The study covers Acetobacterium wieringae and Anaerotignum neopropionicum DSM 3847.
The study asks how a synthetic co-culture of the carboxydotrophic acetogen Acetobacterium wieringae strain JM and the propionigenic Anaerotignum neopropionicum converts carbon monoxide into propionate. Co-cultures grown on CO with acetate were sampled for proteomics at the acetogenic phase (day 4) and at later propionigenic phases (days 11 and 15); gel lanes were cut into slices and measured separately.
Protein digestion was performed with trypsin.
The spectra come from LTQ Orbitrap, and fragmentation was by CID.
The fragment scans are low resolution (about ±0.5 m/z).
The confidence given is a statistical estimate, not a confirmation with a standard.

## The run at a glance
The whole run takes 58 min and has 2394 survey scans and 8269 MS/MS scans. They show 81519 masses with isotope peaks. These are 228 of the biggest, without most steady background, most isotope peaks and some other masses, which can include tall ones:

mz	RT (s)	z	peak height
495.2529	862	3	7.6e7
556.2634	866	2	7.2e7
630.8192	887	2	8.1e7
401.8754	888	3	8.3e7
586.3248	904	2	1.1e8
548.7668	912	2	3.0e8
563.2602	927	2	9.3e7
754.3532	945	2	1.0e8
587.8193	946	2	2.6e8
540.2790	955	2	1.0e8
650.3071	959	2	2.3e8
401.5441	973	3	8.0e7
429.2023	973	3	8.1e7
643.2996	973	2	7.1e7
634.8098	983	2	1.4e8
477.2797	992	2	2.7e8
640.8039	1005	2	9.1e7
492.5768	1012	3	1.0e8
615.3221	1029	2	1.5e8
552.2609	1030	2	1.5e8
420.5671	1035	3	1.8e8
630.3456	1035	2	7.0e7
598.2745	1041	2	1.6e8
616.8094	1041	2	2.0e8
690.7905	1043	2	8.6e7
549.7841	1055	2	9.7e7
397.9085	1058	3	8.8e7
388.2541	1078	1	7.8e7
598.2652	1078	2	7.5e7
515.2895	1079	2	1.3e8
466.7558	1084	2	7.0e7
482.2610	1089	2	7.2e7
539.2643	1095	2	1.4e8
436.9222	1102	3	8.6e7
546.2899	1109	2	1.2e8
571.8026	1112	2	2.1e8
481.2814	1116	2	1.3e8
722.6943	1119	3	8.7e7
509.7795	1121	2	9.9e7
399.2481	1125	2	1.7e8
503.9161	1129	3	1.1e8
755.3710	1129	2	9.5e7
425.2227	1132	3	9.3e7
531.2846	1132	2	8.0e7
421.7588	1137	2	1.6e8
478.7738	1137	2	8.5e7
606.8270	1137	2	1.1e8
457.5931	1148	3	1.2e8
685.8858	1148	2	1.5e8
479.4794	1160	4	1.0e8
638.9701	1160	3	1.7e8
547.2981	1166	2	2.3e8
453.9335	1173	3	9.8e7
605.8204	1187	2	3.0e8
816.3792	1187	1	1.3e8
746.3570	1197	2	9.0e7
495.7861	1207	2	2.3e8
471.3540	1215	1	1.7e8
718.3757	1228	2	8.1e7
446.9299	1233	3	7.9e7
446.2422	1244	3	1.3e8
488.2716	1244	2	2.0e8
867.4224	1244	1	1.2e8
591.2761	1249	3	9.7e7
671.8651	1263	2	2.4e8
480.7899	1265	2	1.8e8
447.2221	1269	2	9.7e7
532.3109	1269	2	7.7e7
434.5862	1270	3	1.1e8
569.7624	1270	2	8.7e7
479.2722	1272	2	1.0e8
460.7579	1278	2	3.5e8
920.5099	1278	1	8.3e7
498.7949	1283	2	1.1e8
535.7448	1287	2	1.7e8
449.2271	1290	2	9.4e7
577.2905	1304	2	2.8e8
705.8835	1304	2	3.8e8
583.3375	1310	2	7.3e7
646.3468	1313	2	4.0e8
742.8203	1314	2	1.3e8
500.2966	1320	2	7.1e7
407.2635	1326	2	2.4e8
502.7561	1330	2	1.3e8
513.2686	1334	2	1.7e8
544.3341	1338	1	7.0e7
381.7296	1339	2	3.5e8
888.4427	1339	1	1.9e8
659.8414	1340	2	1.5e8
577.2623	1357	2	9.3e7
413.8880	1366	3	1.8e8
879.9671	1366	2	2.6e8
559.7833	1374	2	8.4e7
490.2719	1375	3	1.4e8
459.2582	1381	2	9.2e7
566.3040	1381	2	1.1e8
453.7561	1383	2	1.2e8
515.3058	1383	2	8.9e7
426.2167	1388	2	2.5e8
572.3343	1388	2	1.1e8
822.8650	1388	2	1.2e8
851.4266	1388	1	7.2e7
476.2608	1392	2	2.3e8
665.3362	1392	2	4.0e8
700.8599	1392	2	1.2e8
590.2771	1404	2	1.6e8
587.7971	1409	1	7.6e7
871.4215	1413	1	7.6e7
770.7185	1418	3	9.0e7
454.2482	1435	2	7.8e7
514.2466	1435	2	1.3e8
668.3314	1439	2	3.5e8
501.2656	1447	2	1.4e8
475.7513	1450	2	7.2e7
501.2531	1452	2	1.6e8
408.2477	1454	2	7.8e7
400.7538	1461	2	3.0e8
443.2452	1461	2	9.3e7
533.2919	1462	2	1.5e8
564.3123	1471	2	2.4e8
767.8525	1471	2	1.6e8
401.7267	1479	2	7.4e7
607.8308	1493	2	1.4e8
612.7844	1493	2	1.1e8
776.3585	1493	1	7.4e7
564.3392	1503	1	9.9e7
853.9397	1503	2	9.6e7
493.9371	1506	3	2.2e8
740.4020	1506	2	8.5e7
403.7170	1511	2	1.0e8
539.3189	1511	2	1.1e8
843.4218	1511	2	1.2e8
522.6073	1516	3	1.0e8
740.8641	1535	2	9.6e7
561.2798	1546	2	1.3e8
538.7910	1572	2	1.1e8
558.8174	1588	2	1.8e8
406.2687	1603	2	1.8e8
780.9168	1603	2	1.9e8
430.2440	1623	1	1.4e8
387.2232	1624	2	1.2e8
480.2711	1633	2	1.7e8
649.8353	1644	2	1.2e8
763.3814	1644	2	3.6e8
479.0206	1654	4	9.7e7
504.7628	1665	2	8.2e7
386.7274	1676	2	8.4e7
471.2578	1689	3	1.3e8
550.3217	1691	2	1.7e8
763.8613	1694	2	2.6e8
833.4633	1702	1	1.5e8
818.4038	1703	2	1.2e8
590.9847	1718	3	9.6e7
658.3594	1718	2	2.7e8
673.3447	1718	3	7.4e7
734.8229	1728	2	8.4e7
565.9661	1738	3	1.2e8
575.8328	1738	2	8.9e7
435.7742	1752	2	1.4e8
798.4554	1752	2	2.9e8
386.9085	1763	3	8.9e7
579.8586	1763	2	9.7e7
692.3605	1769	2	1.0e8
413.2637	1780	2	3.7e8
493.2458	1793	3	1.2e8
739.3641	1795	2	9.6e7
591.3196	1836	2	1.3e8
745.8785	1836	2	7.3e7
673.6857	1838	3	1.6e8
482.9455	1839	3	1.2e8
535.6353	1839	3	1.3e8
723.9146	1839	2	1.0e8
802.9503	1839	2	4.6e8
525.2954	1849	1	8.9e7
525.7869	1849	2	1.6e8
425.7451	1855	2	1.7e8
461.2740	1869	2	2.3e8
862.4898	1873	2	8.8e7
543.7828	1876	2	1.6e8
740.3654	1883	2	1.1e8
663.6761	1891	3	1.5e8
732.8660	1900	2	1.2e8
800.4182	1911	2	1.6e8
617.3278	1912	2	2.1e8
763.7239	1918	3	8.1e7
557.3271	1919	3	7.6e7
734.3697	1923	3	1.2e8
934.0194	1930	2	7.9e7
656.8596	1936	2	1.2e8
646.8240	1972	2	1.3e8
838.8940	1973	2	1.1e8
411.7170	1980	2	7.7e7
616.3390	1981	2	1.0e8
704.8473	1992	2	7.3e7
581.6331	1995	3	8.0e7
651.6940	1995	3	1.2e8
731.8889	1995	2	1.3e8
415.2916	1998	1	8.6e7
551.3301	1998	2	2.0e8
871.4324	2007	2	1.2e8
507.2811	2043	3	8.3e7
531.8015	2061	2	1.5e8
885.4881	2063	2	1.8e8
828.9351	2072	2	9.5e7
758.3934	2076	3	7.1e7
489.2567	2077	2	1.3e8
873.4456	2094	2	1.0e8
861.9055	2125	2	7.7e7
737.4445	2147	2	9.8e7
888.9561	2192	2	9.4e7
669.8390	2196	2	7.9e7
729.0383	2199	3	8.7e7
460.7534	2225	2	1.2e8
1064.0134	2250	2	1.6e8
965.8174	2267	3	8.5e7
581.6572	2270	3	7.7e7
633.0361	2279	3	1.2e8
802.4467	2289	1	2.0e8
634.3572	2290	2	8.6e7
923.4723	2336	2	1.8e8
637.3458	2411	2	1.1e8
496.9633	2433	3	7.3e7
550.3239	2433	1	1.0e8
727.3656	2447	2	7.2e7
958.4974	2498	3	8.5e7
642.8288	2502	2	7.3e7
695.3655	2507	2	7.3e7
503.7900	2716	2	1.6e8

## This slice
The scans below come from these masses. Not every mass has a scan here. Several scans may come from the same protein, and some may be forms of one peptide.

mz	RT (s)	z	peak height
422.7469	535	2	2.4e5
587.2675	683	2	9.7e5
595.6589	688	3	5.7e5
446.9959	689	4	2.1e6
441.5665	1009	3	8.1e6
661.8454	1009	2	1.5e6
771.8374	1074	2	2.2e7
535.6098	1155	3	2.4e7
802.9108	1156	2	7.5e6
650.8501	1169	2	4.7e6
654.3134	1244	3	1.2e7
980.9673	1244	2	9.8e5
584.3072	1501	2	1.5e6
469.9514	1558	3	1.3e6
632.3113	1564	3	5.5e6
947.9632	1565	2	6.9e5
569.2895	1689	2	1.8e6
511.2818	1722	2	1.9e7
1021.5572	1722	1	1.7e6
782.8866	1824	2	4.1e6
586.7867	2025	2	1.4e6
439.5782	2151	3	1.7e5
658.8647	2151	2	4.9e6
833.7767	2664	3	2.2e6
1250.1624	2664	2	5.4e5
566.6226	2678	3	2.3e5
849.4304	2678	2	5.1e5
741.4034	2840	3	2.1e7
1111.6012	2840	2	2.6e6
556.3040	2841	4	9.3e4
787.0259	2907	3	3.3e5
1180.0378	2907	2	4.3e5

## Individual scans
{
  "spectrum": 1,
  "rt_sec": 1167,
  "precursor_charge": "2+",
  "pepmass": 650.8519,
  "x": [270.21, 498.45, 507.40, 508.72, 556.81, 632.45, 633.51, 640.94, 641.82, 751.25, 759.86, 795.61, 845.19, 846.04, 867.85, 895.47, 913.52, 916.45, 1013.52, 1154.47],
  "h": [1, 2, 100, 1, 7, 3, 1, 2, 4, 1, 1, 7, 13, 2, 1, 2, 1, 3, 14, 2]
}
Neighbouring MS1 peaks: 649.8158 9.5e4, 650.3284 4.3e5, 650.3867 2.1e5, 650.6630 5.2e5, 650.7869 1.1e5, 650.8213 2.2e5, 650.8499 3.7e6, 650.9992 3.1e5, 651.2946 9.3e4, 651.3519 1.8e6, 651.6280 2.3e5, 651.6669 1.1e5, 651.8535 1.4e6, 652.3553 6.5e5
Fragment assignments: 507.40 is y9++, 556.81 is y10++, 641.82 is parent-H2O++, 916.45 is y8, 1013.52 is y9, 1154.47 is b11
Proposed sequence: STVPPGTC(+57.02)QIIK, 90%
Source protein: UDP-glucose 6-dehydrogenase (FXB42_03625, A0A5D0WUT7)

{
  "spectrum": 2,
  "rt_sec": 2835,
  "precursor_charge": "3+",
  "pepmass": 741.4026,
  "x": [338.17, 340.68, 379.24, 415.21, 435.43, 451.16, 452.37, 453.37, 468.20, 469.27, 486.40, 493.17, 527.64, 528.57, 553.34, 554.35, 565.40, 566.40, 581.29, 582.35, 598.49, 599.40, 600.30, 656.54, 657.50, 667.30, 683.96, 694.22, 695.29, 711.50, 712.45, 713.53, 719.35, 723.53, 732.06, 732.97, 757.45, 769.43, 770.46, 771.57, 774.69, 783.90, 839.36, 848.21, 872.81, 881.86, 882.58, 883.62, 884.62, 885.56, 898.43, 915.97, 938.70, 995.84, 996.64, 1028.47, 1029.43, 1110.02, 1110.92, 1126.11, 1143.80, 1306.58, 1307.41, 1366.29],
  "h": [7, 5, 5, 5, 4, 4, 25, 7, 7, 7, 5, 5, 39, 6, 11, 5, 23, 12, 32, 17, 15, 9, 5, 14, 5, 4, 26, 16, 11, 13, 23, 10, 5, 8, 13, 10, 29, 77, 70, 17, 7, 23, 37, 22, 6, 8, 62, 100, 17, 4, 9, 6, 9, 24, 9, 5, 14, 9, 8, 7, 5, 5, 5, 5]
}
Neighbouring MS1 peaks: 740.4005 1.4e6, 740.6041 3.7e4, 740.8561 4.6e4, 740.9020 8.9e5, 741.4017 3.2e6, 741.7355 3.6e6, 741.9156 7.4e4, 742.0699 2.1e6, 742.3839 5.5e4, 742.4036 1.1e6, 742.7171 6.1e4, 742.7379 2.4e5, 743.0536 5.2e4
Fragment assignments: 415.21 is b4, 527.64 is y5, 656.54 is y6, 657.50 is y6 isotope, 683.96 is b12++, 757.45 is y7, 783.90 is b14++, 848.21 is y15++, 995.84 is b9
Proposed sequence: DEVAIPLKEIEEVTEPVVGR, 90%
Source protein: Uncharacterized protein (FXB42_07385, A0A5D0WN17)

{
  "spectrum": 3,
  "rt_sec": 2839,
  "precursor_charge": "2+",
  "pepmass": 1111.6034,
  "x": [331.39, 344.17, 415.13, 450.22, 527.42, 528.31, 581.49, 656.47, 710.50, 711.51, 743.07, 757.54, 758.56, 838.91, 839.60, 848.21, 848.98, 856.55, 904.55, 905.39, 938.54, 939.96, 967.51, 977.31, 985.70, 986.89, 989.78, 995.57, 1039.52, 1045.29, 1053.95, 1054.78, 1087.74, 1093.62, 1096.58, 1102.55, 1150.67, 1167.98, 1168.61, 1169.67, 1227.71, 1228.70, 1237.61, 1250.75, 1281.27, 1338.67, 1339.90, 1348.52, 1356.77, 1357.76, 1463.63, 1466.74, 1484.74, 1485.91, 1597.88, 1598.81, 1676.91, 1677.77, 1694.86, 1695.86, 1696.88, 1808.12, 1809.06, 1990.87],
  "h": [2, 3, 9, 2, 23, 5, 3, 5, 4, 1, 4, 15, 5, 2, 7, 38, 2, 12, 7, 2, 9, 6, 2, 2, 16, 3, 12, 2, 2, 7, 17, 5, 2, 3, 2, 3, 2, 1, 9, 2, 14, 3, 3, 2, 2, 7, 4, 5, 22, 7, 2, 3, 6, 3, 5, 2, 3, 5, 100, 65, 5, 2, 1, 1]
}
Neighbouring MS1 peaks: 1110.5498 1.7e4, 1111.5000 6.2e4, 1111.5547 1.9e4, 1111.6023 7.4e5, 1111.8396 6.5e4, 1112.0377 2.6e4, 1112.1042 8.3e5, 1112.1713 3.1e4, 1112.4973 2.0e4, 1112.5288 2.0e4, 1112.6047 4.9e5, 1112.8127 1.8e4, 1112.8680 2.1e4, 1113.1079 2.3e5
The same neutral mass as scan 2, in a different charge state and at about the same time. Recurring here: scan 2's b4, b9, y5, y6, y7 and y15++.
Fragment assignments: 331.39 is y3, 344.17 is b3, 415.13 is b4, 527.42 is y5, 656.47 is y6, 710.50 is a7, 743.07 is y13++, 757.54 is y7, 758.56 is y7 isotope, 848.21 is y15++, 856.55 is y8, 904.55 is y16++, 985.70 is y9, 986.89 is y9 isotope, 989.78 is y18++, 995.57 is b9, 1045.29 is y19-H2O++, 1053.95 is y19++, 1096.58 is y10-H2O, 1102.55 is parent-H2O++, 1227.71 is y11, 1228.70 is y11 isotope, 1237.61 is b11, 1356.77 is y12, 1357.76 is y12 isotope, 1466.74 is y13-H2O, 1484.74 is y13, 1485.91 is y13 isotope, 1597.88 is y14, 1598.81 is y14 isotope, 1676.91 is y15-H2O, 1694.86 is y15
Proposed sequence: DEVAIPLKEIEEVTEPVVGR, 99%
Source protein: Uncharacterized protein (FXB42_07385, A0A5D0WN17)

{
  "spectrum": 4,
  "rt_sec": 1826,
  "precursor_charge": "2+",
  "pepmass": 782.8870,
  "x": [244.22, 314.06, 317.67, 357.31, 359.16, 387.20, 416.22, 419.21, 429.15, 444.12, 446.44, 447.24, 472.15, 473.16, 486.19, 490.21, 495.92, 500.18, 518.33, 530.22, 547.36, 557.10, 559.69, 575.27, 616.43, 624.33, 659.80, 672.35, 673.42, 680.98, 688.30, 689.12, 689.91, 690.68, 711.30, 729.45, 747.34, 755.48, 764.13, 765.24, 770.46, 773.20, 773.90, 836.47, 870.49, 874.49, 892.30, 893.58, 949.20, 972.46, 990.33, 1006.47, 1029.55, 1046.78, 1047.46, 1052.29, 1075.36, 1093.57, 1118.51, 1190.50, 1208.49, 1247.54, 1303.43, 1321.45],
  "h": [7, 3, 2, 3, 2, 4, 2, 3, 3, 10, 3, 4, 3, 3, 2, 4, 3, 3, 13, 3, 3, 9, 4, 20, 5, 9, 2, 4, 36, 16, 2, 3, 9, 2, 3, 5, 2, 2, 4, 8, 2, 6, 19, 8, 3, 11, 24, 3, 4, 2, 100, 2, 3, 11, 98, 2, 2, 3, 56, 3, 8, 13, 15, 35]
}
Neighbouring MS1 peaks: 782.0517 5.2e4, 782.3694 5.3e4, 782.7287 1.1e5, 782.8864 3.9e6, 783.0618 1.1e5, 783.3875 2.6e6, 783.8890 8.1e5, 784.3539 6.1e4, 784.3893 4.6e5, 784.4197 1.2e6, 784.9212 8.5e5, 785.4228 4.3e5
Fragment assignments: 244.22 is y2, 357.31 is y3, 419.21 is a4, 429.15 is b4-H2O, 447.24 is b4, 472.15 is y4, 490.21 is a5, 495.92 is y10++, 500.18 is b5-H2O, 518.33 is b5, 547.36 is a6, 557.10 is b6-H2O, 575.27 is b6, 616.43 is y6, 624.33 is y13++, 672.35 is b7, 673.42 is y7, 680.98 is y14++, 711.30 is b8-H2O, 729.45 is b8, 773.90 is parent-H2O++, 836.47 is y8, 874.49 is b9-H2O, 892.30 is b9, 893.58 is y9, 972.46 is y10-H2O, 990.33 is y10, 1006.47 is b11, 1029.55 is y11-H2O, 1047.46 is y11, 1075.36 is b12-H2O, 1093.57 is b12, 1118.51 is y12, 1190.50 is b13-H2O, 1208.49 is b13, 1247.54 is y13, 1303.43 is b14-H2O, 1321.45 is b14
Proposed sequence: GFLEAGPGYGGSDLPK, 99%
Source protein: UDP-glucose 6-dehydrogenase (FXB42_03625, A0A5D0WUT7)

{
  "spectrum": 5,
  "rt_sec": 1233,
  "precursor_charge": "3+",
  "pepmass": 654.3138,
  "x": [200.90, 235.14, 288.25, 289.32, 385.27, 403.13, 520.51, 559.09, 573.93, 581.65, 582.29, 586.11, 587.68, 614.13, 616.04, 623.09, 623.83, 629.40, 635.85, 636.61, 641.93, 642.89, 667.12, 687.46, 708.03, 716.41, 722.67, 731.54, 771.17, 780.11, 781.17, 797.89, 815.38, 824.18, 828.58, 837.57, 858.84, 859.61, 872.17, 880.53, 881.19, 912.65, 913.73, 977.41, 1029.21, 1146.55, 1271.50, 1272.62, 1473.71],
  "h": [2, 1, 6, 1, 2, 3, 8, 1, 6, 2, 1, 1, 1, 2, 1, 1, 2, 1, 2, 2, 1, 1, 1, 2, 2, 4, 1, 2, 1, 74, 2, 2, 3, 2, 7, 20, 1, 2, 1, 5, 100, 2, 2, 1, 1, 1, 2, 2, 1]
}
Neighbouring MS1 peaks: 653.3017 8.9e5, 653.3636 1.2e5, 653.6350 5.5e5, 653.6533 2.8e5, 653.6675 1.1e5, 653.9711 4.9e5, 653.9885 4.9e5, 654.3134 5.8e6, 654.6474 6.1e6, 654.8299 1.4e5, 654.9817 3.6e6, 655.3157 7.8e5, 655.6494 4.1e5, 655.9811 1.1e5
Fragment assignments: 520.51 is y14+++, 614.13 is b12-H2O++, 716.41 is y6, 780.11 is y14++ or b15++, 837.57 is b16++ or y15++, 881.19 is y16++
Proposed sequence: SLSDPEGEPHPVPESDLR, 99%
Source protein: Uncharacterized protein (FXB42_07385, A0A5D0WN17)

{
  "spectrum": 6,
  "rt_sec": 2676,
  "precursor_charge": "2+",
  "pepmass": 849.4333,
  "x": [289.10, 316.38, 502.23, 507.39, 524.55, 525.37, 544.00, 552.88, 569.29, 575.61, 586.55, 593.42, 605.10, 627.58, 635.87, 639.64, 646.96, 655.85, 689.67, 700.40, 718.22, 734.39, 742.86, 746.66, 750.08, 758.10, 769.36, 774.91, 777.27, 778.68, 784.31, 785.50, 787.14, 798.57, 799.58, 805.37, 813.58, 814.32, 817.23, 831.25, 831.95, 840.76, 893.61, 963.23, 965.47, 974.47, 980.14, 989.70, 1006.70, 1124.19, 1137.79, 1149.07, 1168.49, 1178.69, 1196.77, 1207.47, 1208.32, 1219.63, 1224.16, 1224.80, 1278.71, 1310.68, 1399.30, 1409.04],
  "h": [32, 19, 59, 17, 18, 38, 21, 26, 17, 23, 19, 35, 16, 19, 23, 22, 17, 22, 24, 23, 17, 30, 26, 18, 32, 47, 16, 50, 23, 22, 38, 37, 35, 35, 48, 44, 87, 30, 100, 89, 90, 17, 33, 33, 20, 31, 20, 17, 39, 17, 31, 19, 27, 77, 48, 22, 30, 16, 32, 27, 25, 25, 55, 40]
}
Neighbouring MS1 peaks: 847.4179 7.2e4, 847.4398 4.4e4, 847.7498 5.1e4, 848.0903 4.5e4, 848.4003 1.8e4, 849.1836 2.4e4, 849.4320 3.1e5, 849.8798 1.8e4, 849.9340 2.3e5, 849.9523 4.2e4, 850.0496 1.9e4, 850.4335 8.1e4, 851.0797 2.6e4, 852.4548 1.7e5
Fragment assignments: 289.10 is y2, 502.23 is y4, 569.29 is y9++, 746.66 is y13-H2O++, 778.68 is y6, 805.37 is b8, 840.76 is parent-H2O++, 893.61 is y7, 1006.70 is y8, 1137.79 is y9, 1196.77 is b11, 1224.80 is y10, 1278.71 is y11-NH3, 1310.68 is b12, 1409.04 is y12
Proposed sequence: STTLASMIDYINVNR, 99%
Source protein: Type IV pilus twitching motility protein PilT (FXB42_03755, A0A5D0WU47)

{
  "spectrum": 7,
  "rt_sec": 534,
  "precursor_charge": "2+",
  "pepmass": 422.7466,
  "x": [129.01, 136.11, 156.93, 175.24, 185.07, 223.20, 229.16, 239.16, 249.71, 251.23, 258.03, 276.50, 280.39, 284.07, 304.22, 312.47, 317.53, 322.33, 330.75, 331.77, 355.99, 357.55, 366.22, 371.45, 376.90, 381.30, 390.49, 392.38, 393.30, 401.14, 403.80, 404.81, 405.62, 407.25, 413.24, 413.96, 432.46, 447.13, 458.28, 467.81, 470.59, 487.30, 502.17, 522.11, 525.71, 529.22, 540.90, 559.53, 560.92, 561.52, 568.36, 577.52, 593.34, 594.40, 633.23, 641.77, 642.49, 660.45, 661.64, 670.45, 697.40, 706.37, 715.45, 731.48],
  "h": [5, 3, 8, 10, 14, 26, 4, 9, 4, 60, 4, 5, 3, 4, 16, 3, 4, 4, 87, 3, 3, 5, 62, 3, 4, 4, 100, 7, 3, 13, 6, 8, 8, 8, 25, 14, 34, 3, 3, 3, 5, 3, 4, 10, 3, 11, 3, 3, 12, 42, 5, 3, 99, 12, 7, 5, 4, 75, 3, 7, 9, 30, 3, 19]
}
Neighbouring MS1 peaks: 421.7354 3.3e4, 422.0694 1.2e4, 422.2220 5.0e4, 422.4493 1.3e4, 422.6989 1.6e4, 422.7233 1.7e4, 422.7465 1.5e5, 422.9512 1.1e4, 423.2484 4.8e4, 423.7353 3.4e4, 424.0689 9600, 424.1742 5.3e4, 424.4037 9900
Fragment assignments: 175.24 is y1, 185.07 is b2, 304.22 is y2, 330.75 is y5++, 366.22 is y6++, 413.24 is b4, 413.96 is parent-H2O++, 432.46 is y3, 561.52 is y4, 660.45 is y5, 661.64 is y5 isotope, 670.45 is b6, 731.48 is y6
Proposed sequence: LAVEKER, 99%
Source protein: Uncharacterized protein (FXB42_07385, A0A5D0WN17)

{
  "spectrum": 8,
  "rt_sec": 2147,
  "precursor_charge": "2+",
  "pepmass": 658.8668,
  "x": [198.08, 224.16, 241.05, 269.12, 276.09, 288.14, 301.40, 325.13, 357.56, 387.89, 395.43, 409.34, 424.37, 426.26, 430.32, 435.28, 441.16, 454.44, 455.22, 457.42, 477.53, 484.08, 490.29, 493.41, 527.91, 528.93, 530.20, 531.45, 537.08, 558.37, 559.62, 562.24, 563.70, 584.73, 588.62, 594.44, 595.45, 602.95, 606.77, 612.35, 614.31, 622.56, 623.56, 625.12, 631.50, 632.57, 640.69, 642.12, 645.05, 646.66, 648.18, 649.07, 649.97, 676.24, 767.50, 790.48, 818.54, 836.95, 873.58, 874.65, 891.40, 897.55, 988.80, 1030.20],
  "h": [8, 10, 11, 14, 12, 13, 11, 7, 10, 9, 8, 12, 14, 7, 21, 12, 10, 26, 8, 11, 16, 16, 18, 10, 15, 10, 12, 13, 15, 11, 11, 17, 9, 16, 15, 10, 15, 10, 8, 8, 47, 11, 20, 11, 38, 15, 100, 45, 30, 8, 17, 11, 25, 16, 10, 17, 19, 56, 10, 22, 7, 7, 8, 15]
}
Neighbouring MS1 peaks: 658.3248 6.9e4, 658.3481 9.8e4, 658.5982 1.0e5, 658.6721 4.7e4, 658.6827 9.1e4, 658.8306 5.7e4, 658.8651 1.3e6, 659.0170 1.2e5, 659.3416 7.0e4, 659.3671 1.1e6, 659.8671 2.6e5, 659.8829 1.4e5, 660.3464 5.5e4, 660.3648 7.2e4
Fragment assignments: 288.14 is y2, 426.26 is b4-NH3, 558.37 is b5, 631.50 is y5, 632.57 is y5 isotope, 649.97 is parent-H2O++, 874.65 is y7
Proposed sequence: LTDLDQPFVLR, 90%
Source protein: Uncharacterized protein (FXB42_07385, A0A5D0WN17)

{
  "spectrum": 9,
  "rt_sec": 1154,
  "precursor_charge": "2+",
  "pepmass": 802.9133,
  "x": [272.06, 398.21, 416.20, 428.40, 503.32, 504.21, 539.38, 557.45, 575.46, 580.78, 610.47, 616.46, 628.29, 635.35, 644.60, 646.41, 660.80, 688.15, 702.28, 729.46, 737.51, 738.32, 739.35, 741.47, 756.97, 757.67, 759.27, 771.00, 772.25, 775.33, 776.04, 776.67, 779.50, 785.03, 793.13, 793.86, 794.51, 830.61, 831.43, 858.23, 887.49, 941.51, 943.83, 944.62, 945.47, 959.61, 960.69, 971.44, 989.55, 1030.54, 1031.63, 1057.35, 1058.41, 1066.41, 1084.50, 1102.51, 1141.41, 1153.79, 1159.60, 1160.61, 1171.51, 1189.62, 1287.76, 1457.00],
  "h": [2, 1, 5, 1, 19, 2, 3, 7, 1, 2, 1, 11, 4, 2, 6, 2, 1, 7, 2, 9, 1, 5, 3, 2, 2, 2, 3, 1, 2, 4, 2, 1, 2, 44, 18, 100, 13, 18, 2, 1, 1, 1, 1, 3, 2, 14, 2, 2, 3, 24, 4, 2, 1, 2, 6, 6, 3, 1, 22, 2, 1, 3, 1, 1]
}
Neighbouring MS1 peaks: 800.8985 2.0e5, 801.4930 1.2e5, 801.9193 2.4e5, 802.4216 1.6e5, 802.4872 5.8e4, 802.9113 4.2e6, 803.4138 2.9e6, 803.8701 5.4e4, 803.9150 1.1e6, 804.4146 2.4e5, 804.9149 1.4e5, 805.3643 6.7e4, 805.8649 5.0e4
Fragment assignments: 272.06 is y2, 416.20 is y4, 503.32 is y5, 504.21 is y5 isotope, 557.45 is b5-H2O, 616.46 is y6, 628.29 is b6-H2O, 644.60 is y12++, 688.15 is y13++, 729.46 is y7, 738.32 is y14++, 775.33 is b7, 793.86 is parent-H2O++, 830.61 is y8, 831.43 is y8 isotope, 959.61 is y9, 960.69 is y9 isotope, 971.44 is b9-H2O, 989.55 is b9, 1030.54 is y10, 1031.63 is y10 isotope, 1084.50 is b10-H2O, 1102.51 is b10, 1159.60 is y11, 1160.61 is y11 isotope, 1189.62 is b11
Proposed sequence: ETSKEAETLISGSPR, 99%
Source protein: Uncharacterized protein (FXB42_07385, A0A5D0WN17)

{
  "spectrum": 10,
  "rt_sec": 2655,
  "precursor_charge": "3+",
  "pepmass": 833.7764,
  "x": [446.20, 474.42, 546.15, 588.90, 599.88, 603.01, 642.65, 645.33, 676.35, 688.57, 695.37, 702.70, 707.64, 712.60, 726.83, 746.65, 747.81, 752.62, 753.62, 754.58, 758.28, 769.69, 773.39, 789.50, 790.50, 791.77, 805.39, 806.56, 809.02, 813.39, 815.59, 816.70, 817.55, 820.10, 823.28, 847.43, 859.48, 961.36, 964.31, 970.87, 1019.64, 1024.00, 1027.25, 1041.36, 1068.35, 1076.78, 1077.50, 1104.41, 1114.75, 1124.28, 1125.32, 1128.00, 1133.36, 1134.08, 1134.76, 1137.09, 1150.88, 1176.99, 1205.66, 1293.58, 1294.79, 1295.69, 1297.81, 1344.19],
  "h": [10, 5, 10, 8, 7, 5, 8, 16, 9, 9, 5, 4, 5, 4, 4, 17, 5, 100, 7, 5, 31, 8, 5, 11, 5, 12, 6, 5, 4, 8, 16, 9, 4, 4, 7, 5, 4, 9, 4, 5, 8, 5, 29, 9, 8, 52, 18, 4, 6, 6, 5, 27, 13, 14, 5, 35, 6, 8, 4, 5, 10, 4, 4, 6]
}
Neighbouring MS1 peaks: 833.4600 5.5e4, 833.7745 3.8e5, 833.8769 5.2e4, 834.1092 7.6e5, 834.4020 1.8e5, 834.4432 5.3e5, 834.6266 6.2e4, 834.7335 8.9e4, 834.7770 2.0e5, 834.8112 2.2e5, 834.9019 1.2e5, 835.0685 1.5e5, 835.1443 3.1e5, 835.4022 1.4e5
Fragment assignments: 446.20 is y4, 676.35 is b14++ or b7-H2O, 688.57 is y6 or y13++, 789.50 is y15++, 791.77 is b16++, 961.36 is y18++, 1019.64 is b10-H2O, 1076.78 is b21++, 1134.08 is b22++, 1137.09 is y22++, 1176.99 is b23++, 1205.66 is y11, 1294.79 is b13, 1295.69 is b13 isotope
Proposed sequence: LIPAALDEVDSGIGTETEEIVISK, 90%
Source protein: Uncharacterized protein (FXB42_07385, A0A5D0WN17)

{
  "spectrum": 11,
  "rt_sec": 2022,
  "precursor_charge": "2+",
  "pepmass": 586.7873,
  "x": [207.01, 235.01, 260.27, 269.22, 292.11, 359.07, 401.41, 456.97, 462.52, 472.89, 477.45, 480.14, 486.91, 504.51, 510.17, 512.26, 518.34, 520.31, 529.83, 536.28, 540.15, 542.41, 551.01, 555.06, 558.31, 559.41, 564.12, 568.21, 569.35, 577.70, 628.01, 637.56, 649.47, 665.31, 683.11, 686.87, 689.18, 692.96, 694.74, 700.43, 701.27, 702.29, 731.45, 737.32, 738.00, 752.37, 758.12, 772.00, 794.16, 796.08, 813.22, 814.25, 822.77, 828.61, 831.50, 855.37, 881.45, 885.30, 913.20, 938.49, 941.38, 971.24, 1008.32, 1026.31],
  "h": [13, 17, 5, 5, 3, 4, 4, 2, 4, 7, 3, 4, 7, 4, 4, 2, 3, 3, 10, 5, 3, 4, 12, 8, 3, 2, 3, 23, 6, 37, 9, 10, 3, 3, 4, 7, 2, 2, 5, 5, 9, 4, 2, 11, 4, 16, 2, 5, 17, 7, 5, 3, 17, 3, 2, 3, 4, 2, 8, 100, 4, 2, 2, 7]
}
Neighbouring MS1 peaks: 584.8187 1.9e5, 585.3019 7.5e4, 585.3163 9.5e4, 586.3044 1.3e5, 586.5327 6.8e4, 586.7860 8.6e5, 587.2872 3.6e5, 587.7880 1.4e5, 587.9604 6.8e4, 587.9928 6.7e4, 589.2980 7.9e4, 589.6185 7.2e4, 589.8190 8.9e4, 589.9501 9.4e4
Fragment assignments: 207.01 is a2, 235.01 is b2, 260.27 is y2, 292.11 is b3, 536.28 is b5, 577.70 is parent-H2O++, 637.56 is y5, 665.31 is b6-H2O, 752.37 is y6, 881.45 is y7, 913.20 is b8, 938.49 is y8
Proposed sequence: AYGEDFMVLK, 99%
Source protein: UDP-glucose 6-dehydrogenase (FXB42_03625, A0A5D0WUT7)

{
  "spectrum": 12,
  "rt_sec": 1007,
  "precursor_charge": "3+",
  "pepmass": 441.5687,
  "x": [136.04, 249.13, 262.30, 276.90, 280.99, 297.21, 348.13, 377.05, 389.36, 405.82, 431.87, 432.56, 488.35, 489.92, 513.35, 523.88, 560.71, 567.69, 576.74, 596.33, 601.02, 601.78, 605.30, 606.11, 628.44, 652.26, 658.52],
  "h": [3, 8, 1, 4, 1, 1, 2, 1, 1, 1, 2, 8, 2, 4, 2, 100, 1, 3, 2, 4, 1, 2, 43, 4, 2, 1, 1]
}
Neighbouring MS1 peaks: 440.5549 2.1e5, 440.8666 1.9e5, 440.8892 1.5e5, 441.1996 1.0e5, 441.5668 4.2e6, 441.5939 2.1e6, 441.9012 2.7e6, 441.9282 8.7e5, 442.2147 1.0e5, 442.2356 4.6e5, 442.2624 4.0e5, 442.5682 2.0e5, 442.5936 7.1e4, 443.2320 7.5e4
Fragment assignments: 136.04 is imm Y, 249.13 is a2, 488.35 is y8++, 523.88 is y9++, 596.33 is y10-H2O++, 605.30 is y10++
Proposed sequence: IYARPFADNQK, 99%
Source protein: GNAT family N-acetyltransferase (ydaF_4, A0A1F2PFF7)

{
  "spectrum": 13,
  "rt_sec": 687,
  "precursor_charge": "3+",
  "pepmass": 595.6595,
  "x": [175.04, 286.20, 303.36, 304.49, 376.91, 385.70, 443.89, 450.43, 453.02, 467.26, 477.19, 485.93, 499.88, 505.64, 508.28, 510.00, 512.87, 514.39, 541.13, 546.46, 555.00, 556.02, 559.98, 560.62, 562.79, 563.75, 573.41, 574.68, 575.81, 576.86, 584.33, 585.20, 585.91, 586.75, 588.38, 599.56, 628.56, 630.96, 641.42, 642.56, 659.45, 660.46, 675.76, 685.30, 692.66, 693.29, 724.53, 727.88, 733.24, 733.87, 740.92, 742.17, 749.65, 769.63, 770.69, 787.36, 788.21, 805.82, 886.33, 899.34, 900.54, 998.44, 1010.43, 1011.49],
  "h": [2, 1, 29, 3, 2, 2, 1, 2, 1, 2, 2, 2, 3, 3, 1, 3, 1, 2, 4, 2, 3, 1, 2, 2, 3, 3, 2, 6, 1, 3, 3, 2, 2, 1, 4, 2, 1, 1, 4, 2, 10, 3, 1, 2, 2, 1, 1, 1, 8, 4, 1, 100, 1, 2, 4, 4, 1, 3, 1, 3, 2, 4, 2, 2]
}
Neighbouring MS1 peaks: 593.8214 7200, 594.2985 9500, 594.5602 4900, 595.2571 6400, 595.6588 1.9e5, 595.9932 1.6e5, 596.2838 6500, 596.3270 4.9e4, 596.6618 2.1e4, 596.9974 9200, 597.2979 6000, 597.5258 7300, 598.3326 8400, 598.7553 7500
Fragment assignments: 175.04 is y1, 303.36 is y2, 485.93 is b9++, 733.24 is b14-H2O++, 742.17 is b14++
Proposed sequence: SAELVRNAEIALTNQR, 85%
Source protein: Uncharacterized protein (LNN31_13810, A0ABY6HBI6)

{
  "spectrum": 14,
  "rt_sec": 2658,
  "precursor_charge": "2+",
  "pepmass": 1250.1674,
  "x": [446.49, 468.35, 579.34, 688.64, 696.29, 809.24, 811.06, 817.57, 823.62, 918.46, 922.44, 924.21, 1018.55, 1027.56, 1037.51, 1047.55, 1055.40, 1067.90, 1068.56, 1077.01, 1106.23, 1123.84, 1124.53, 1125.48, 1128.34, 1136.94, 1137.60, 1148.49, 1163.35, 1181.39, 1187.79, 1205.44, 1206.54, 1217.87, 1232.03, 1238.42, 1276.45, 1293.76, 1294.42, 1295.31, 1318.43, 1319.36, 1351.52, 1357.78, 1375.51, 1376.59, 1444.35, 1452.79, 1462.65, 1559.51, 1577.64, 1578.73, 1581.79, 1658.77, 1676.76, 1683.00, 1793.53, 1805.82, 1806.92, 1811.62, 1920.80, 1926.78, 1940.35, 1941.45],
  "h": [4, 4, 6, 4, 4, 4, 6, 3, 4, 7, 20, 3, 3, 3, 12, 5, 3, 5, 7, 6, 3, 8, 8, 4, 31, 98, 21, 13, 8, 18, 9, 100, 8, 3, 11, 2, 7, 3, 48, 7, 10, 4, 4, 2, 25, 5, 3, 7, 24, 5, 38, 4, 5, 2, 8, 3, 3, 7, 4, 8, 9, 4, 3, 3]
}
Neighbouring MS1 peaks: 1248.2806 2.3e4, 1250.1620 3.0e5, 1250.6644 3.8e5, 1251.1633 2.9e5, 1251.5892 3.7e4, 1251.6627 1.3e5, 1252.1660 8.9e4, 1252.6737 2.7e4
The same neutral mass as scan 10, in a different charge state and at about the same time. Recurring here: scan 10's b13, y11 and y22++.
Fragment assignments: 579.34 is b6, 817.57 is y7, 918.46 is y8, 922.44 is b9, 1037.51 is b10, 1047.55 is y9, 1124.53 is b11, 1125.48 is b11 isotope, 1128.34 is y22-H2O++, 1136.94 is y22++, 1148.49 is y10, 1163.35 is b12-H2O, 1181.39 is b12, 1205.44 is y11, 1206.54 is y11 isotope, 1276.45 is b13-H2O, 1294.42 is b13, 1295.31 is b13 isotope, 1318.43 is y12, 1319.36 is y12 isotope, 1351.52 is b14, 1375.51 is y13, 1376.59 is y13 isotope, 1452.79 is b15, 1462.65 is y14, 1577.64 is y15, 1578.73 is y15 isotope, 1581.79 is b16, 1658.77 is y16-H2O, 1676.76 is y16, 1805.82 is y17, 1806.92 is y17 isotope, 1811.62 is b18, 1920.80 is y18
Proposed sequence: LIPAALDEVDSGIGTETEEIVISK, 99%
Source protein: Uncharacterized protein (FXB42_07385, A0A5D0WN17)

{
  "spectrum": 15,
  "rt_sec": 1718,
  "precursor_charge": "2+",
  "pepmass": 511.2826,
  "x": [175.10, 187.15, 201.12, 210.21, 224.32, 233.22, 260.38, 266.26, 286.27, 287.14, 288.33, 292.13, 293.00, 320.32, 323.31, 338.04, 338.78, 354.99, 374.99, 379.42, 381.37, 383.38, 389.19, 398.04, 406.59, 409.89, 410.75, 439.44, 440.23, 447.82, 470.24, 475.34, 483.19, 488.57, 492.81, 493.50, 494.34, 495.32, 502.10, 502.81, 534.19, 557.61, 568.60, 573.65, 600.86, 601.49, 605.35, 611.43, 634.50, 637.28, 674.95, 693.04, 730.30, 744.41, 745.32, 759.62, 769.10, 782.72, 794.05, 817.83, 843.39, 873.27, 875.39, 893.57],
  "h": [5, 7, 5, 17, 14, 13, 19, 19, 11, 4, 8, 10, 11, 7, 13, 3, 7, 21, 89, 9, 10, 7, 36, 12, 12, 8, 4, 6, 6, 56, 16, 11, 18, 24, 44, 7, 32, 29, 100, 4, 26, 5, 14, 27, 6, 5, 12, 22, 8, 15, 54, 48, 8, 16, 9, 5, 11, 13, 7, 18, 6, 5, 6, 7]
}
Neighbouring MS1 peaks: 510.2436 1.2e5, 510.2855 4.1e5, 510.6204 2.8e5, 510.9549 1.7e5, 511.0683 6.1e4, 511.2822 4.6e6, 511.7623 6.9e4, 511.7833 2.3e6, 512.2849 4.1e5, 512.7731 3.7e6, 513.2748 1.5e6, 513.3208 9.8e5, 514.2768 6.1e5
Fragment assignments: 260.38 is y2, 292.13 is b3, 389.19 is y3, 488.57 is y4, 502.10 is parent-H2O++, 534.19 is b5, 601.49 is y5, 744.41 is b7-H2O, 745.32 is b7-H2O isotope, 893.57 is y7
Proposed sequence: AGYELVELK, 99%
Source protein: Uncharacterized protein (FXB42_07385, A0A5D0WN17)

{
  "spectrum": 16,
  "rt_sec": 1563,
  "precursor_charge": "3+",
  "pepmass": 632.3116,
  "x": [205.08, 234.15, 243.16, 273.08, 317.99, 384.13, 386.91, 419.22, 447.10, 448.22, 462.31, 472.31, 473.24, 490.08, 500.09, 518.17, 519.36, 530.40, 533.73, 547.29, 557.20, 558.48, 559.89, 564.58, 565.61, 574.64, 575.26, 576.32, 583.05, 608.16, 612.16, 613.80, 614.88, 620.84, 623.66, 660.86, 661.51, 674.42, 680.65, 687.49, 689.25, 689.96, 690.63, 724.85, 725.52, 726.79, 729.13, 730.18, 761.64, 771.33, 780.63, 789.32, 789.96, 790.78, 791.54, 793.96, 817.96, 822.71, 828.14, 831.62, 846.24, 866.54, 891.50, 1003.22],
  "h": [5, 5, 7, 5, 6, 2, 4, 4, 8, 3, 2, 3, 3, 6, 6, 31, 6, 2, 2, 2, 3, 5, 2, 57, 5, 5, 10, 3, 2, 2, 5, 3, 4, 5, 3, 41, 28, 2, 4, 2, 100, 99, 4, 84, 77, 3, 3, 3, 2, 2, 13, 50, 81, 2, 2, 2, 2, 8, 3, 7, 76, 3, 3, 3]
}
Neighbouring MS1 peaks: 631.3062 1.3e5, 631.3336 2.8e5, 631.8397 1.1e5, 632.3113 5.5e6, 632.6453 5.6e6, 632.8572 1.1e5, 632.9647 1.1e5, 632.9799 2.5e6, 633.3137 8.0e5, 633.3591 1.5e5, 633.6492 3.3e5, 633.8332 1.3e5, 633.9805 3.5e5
Relative to scan 4, the neutral mass is about 330.15 Da heavier. The peaks in common include scan 4's b4, b5 and b6. Moved by the same mass, divided by the ion's charge: that scan's y3 to 687.49 (y6 here), y10++ to 660.86 (y13++ here), y13++ to 789.32 (y16++ here), y14++ to 846.24 (y17++ here).
Fragment assignments: 205.08 is b2, 234.15 is y2, 317.99 is b3, 447.10 is b4, 448.22 is b4 isotope, 518.17 is b5, 519.36 is b5 isotope, 564.58 is y17+++, 575.26 is b6, 576.32 is b6 isotope, 660.86 is y13++, 661.51 is b14++, 687.49 is y6, 689.25 is y14++, 724.85 is y15++, 780.63 is y16-H2O++ or y16-NH3++, 789.32 is y16++, 822.71 is b17-H2O++ or b17-NH3++, 846.24 is y17++
Proposed sequence: GFLEAGPGYGGSDLPKDSK, 99%
Source protein: UDP-glucose 6-dehydrogenase (FXB42_03625, A0A5D0WUT7)

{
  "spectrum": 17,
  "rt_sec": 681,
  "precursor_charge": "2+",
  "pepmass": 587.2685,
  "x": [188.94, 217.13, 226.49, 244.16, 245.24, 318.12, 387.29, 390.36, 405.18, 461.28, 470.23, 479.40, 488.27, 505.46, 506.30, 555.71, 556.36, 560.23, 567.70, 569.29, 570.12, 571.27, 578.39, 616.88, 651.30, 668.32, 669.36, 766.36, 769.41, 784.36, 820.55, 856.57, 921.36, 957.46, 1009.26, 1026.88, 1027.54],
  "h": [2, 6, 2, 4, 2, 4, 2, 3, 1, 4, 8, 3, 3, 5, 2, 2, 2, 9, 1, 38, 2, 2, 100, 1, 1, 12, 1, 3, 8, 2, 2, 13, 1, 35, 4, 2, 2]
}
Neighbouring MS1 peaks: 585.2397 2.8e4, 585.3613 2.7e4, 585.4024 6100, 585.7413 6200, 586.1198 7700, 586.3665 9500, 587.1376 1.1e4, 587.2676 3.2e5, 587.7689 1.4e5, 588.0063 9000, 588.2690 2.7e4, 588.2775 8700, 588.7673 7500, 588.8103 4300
Fragment assignments: 217.13 is b2, 244.16 is y5-H2O++, 318.12 is b3, 390.36 is y4, 470.23 is y9-H2O++, 479.40 is y9++, 505.46 is y5, 578.39 is parent-H2O++, 668.32 is y6, 766.36 is b7-H2O, 769.41 is y7, 784.36 is b7, 856.57 is y8, 957.46 is y9, 1027.54 is b10
Proposed sequence: SETSTYDSGVK, 99%
Source protein: Uncharacterized protein (FXB42_07385, A0A5D0WN17)

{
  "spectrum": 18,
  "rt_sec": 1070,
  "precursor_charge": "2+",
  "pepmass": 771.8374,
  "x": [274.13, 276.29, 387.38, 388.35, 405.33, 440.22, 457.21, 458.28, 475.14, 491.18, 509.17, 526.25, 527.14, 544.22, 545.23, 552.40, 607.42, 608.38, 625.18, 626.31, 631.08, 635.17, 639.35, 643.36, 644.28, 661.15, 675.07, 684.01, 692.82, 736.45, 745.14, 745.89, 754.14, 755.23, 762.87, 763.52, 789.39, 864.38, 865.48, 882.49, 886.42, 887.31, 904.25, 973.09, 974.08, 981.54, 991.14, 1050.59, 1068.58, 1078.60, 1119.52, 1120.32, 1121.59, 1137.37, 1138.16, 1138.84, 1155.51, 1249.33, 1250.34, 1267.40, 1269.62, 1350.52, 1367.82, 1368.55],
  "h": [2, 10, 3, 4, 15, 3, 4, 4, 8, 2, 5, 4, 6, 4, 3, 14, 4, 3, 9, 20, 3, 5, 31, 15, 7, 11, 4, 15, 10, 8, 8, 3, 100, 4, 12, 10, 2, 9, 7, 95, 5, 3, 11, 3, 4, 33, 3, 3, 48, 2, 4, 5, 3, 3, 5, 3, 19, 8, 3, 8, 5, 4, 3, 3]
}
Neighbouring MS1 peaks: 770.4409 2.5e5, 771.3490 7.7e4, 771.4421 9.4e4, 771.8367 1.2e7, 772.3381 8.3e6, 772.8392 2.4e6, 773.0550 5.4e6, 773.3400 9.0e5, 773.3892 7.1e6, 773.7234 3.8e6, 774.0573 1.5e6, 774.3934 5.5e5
Fragment assignments: 274.13 is b3, 276.29 is y2, 387.38 is y3-H2O, 405.33 is y3, 457.21 is b5-H2O, 475.14 is b5, 544.22 is b6-H2O, 552.40 is y4, 626.31 is y11-H2O++, 639.35 is y5, 643.36 is b7-H2O, 661.15 is b7, 684.01 is y12-H2O++, 692.82 is y12++, 736.45 is y6-H2O, 754.14 is y6, 755.23 is y6 isotope, 762.87 is parent-H2O++, 789.39 is b8, 864.38 is y7-H2O, 882.49 is y7, 886.42 is b9-H2O, 904.25 is b9, 981.54 is y8, 1050.59 is y9-H2O, 1068.58 is y9, 1121.59 is b11-NH3, 1155.51 is y10, 1267.40 is b12, 1269.62 is y11, 1350.52 is b13-H2O, 1368.55 is b13
Proposed sequence: SADNSSVQDSFETR, 99%
Source protein: Uncharacterized protein (FXB42_07385, A0A5D0WN17)

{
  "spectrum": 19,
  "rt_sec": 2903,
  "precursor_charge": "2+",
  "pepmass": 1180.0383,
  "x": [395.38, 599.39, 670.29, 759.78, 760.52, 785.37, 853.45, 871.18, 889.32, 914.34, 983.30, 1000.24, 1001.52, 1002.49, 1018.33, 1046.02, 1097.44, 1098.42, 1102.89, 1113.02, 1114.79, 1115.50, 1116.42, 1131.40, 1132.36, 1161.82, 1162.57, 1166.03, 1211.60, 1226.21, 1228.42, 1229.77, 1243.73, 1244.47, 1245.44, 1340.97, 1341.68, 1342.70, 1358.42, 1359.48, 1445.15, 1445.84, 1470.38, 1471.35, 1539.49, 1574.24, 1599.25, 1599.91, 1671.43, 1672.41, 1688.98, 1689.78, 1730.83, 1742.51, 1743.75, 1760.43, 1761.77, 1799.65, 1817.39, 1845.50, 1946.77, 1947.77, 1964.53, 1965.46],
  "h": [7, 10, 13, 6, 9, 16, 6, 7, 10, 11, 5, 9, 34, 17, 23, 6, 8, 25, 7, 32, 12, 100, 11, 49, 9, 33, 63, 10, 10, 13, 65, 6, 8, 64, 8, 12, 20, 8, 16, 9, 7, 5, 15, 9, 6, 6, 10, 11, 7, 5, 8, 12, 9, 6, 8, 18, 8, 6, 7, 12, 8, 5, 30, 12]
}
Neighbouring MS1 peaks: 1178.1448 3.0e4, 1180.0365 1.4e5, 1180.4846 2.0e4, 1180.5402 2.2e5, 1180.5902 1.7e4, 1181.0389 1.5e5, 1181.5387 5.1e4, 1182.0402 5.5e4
Fragment assignments: 395.38 is y3, 599.39 is y5, 670.29 is y6, 760.52 is b7, 785.37 is y7, 871.18 is b8-H2O, 889.32 is b8, 914.34 is y8, 983.30 is y9-H2O, 1000.24 is b9-H2O, 1001.52 is y9, 1002.49 is y9 isotope, 1018.33 is b9, 1097.44 is y10-H2O, 1098.42 is y10-NH3, 1115.50 is y10, 1116.42 is y10 isotope, 1131.40 is b10, 1132.36 is b10 isotope, 1211.60 is y11-NH3, 1228.42 is y11, 1244.47 is b11, 1245.44 is b11 isotope, 1341.68 is y12, 1342.70 is y12 isotope, 1358.42 is b12, 1359.48 is b12 isotope, 1470.38 is y13, 1471.35 is y13 isotope, 1599.91 is y14, 1689.78 is b15, 1730.83 is y15, 1742.51 is b16-H2O, 1743.75 is b16-NH3, 1760.43 is b16, 1799.65 is b17-H2O, 1845.50 is y16, 1946.77 is b18-H2O, 1964.53 is b18, 1965.46 is b18 isotope
Proposed sequence: ELEAADMEEILNSEDAGFFTK, 99%
Source protein: Uncharacterized protein (FXB42_07385, A0A5D0WN17)

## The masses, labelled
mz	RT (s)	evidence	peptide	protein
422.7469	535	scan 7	LAVEKER	Uncharacterized protein (A0A5D0WN17)
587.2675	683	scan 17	SETSTYDSGVK	Uncharacterized protein (A0A5D0WN17)
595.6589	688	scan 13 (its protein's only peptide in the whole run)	SAELVRNAEIALTNQR	Uncharacterized protein (A0ABY6HBI6) (rests on one peptide)
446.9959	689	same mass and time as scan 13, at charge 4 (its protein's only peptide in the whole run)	SAELVRNAEIALTNQR	Uncharacterized protein (A0ABY6HBI6) (rests on one peptide)
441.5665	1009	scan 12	IYARPFADNQK	GNAT family N-acetyltransferase (A0A1F2PFF7)
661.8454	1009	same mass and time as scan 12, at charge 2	IYARPFADNQK	GNAT family N-acetyltransferase (A0A1F2PFF7)
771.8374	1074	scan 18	SADNSSVQDSFETR	Uncharacterized protein (A0A5D0WN17)
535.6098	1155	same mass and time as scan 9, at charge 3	ETSKEAETLISGSPR	Uncharacterized protein (A0A5D0WN17)
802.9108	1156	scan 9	ETSKEAETLISGSPR	Uncharacterized protein (A0A5D0WN17)
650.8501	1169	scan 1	STVPPGTC(+57.02)QIIK	UDP-glucose 6-dehydrogenase (A0A5D0WUT7)
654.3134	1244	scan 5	SLSDPEGEPHPVPESDLR	Uncharacterized protein (A0A5D0WN17)
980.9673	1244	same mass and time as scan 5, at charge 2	SLSDPEGEPHPVPESDLR	Uncharacterized protein (A0A5D0WN17)
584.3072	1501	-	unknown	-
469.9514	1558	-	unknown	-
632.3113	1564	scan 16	GFLEAGPGYGGSDLPKDSK	UDP-glucose 6-dehydrogenase (A0A5D0WUT7)
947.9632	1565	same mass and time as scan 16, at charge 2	GFLEAGPGYGGSDLPKDSK	UDP-glucose 6-dehydrogenase (A0A5D0WUT7)
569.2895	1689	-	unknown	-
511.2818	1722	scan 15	AGYELVELK	Uncharacterized protein (A0A5D0WN17)
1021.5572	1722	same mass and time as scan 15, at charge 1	AGYELVELK	Uncharacterized protein (A0A5D0WN17)
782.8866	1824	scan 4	GFLEAGPGYGGSDLPK	UDP-glucose 6-dehydrogenase (A0A5D0WUT7)
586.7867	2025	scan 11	AYGEDFMVLK	UDP-glucose 6-dehydrogenase (A0A5D0WUT7)
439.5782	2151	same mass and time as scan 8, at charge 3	LTDLDQPFVLR	Uncharacterized protein (A0A5D0WN17)
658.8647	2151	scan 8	LTDLDQPFVLR	Uncharacterized protein (A0A5D0WN17)
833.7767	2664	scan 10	LIPAALDEVDSGIGTETEEIVISK	Uncharacterized protein (A0A5D0WN17)
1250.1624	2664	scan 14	LIPAALDEVDSGIGTETEEIVISK	Uncharacterized protein (A0A5D0WN17)
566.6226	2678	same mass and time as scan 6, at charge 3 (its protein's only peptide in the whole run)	STTLASMIDYINVNR	Type IV pilus twitching motility protein PilT (A0A5D0WU47) (rests on one peptide)
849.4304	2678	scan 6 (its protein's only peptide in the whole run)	STTLASMIDYINVNR	Type IV pilus twitching motility protein PilT (A0A5D0WU47) (rests on one peptide)
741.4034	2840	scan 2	DEVAIPLKEIEEVTEPVVGR	Uncharacterized protein (A0A5D0WN17)
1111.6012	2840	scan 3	DEVAIPLKEIEEVTEPVVGR	Uncharacterized protein (A0A5D0WN17)
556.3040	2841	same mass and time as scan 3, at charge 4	DEVAIPLKEIEEVTEPVVGR	Uncharacterized protein (A0A5D0WN17)
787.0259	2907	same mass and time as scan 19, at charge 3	ELEAADMEEILNSEDAGFFTK	Uncharacterized protein (A0A5D0WN17)
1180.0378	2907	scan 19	ELEAADMEEILNSEDAGFFTK	Uncharacterized protein (A0A5D0WN17)

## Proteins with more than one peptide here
- Scans 1, 4, 11 and 16: 4 peptides of UDP-glucose 6-dehydrogenase (FXB42_03625, A0A5D0WUT7). These scans cover residues 120-131, 254-272 and 280-289 of its 443 residues.
- Scans 2, 3, 5, 7, 8, 9, 10, 14, 15, 17, 18 and 19: 10 peptides of Uncharacterized protein (FXB42_07385, A0A5D0WN17). These scans cover residues 267-304, 339-359, 366-372, 388-405, 412-433, 472-506 and 540-548 of its 561 residues.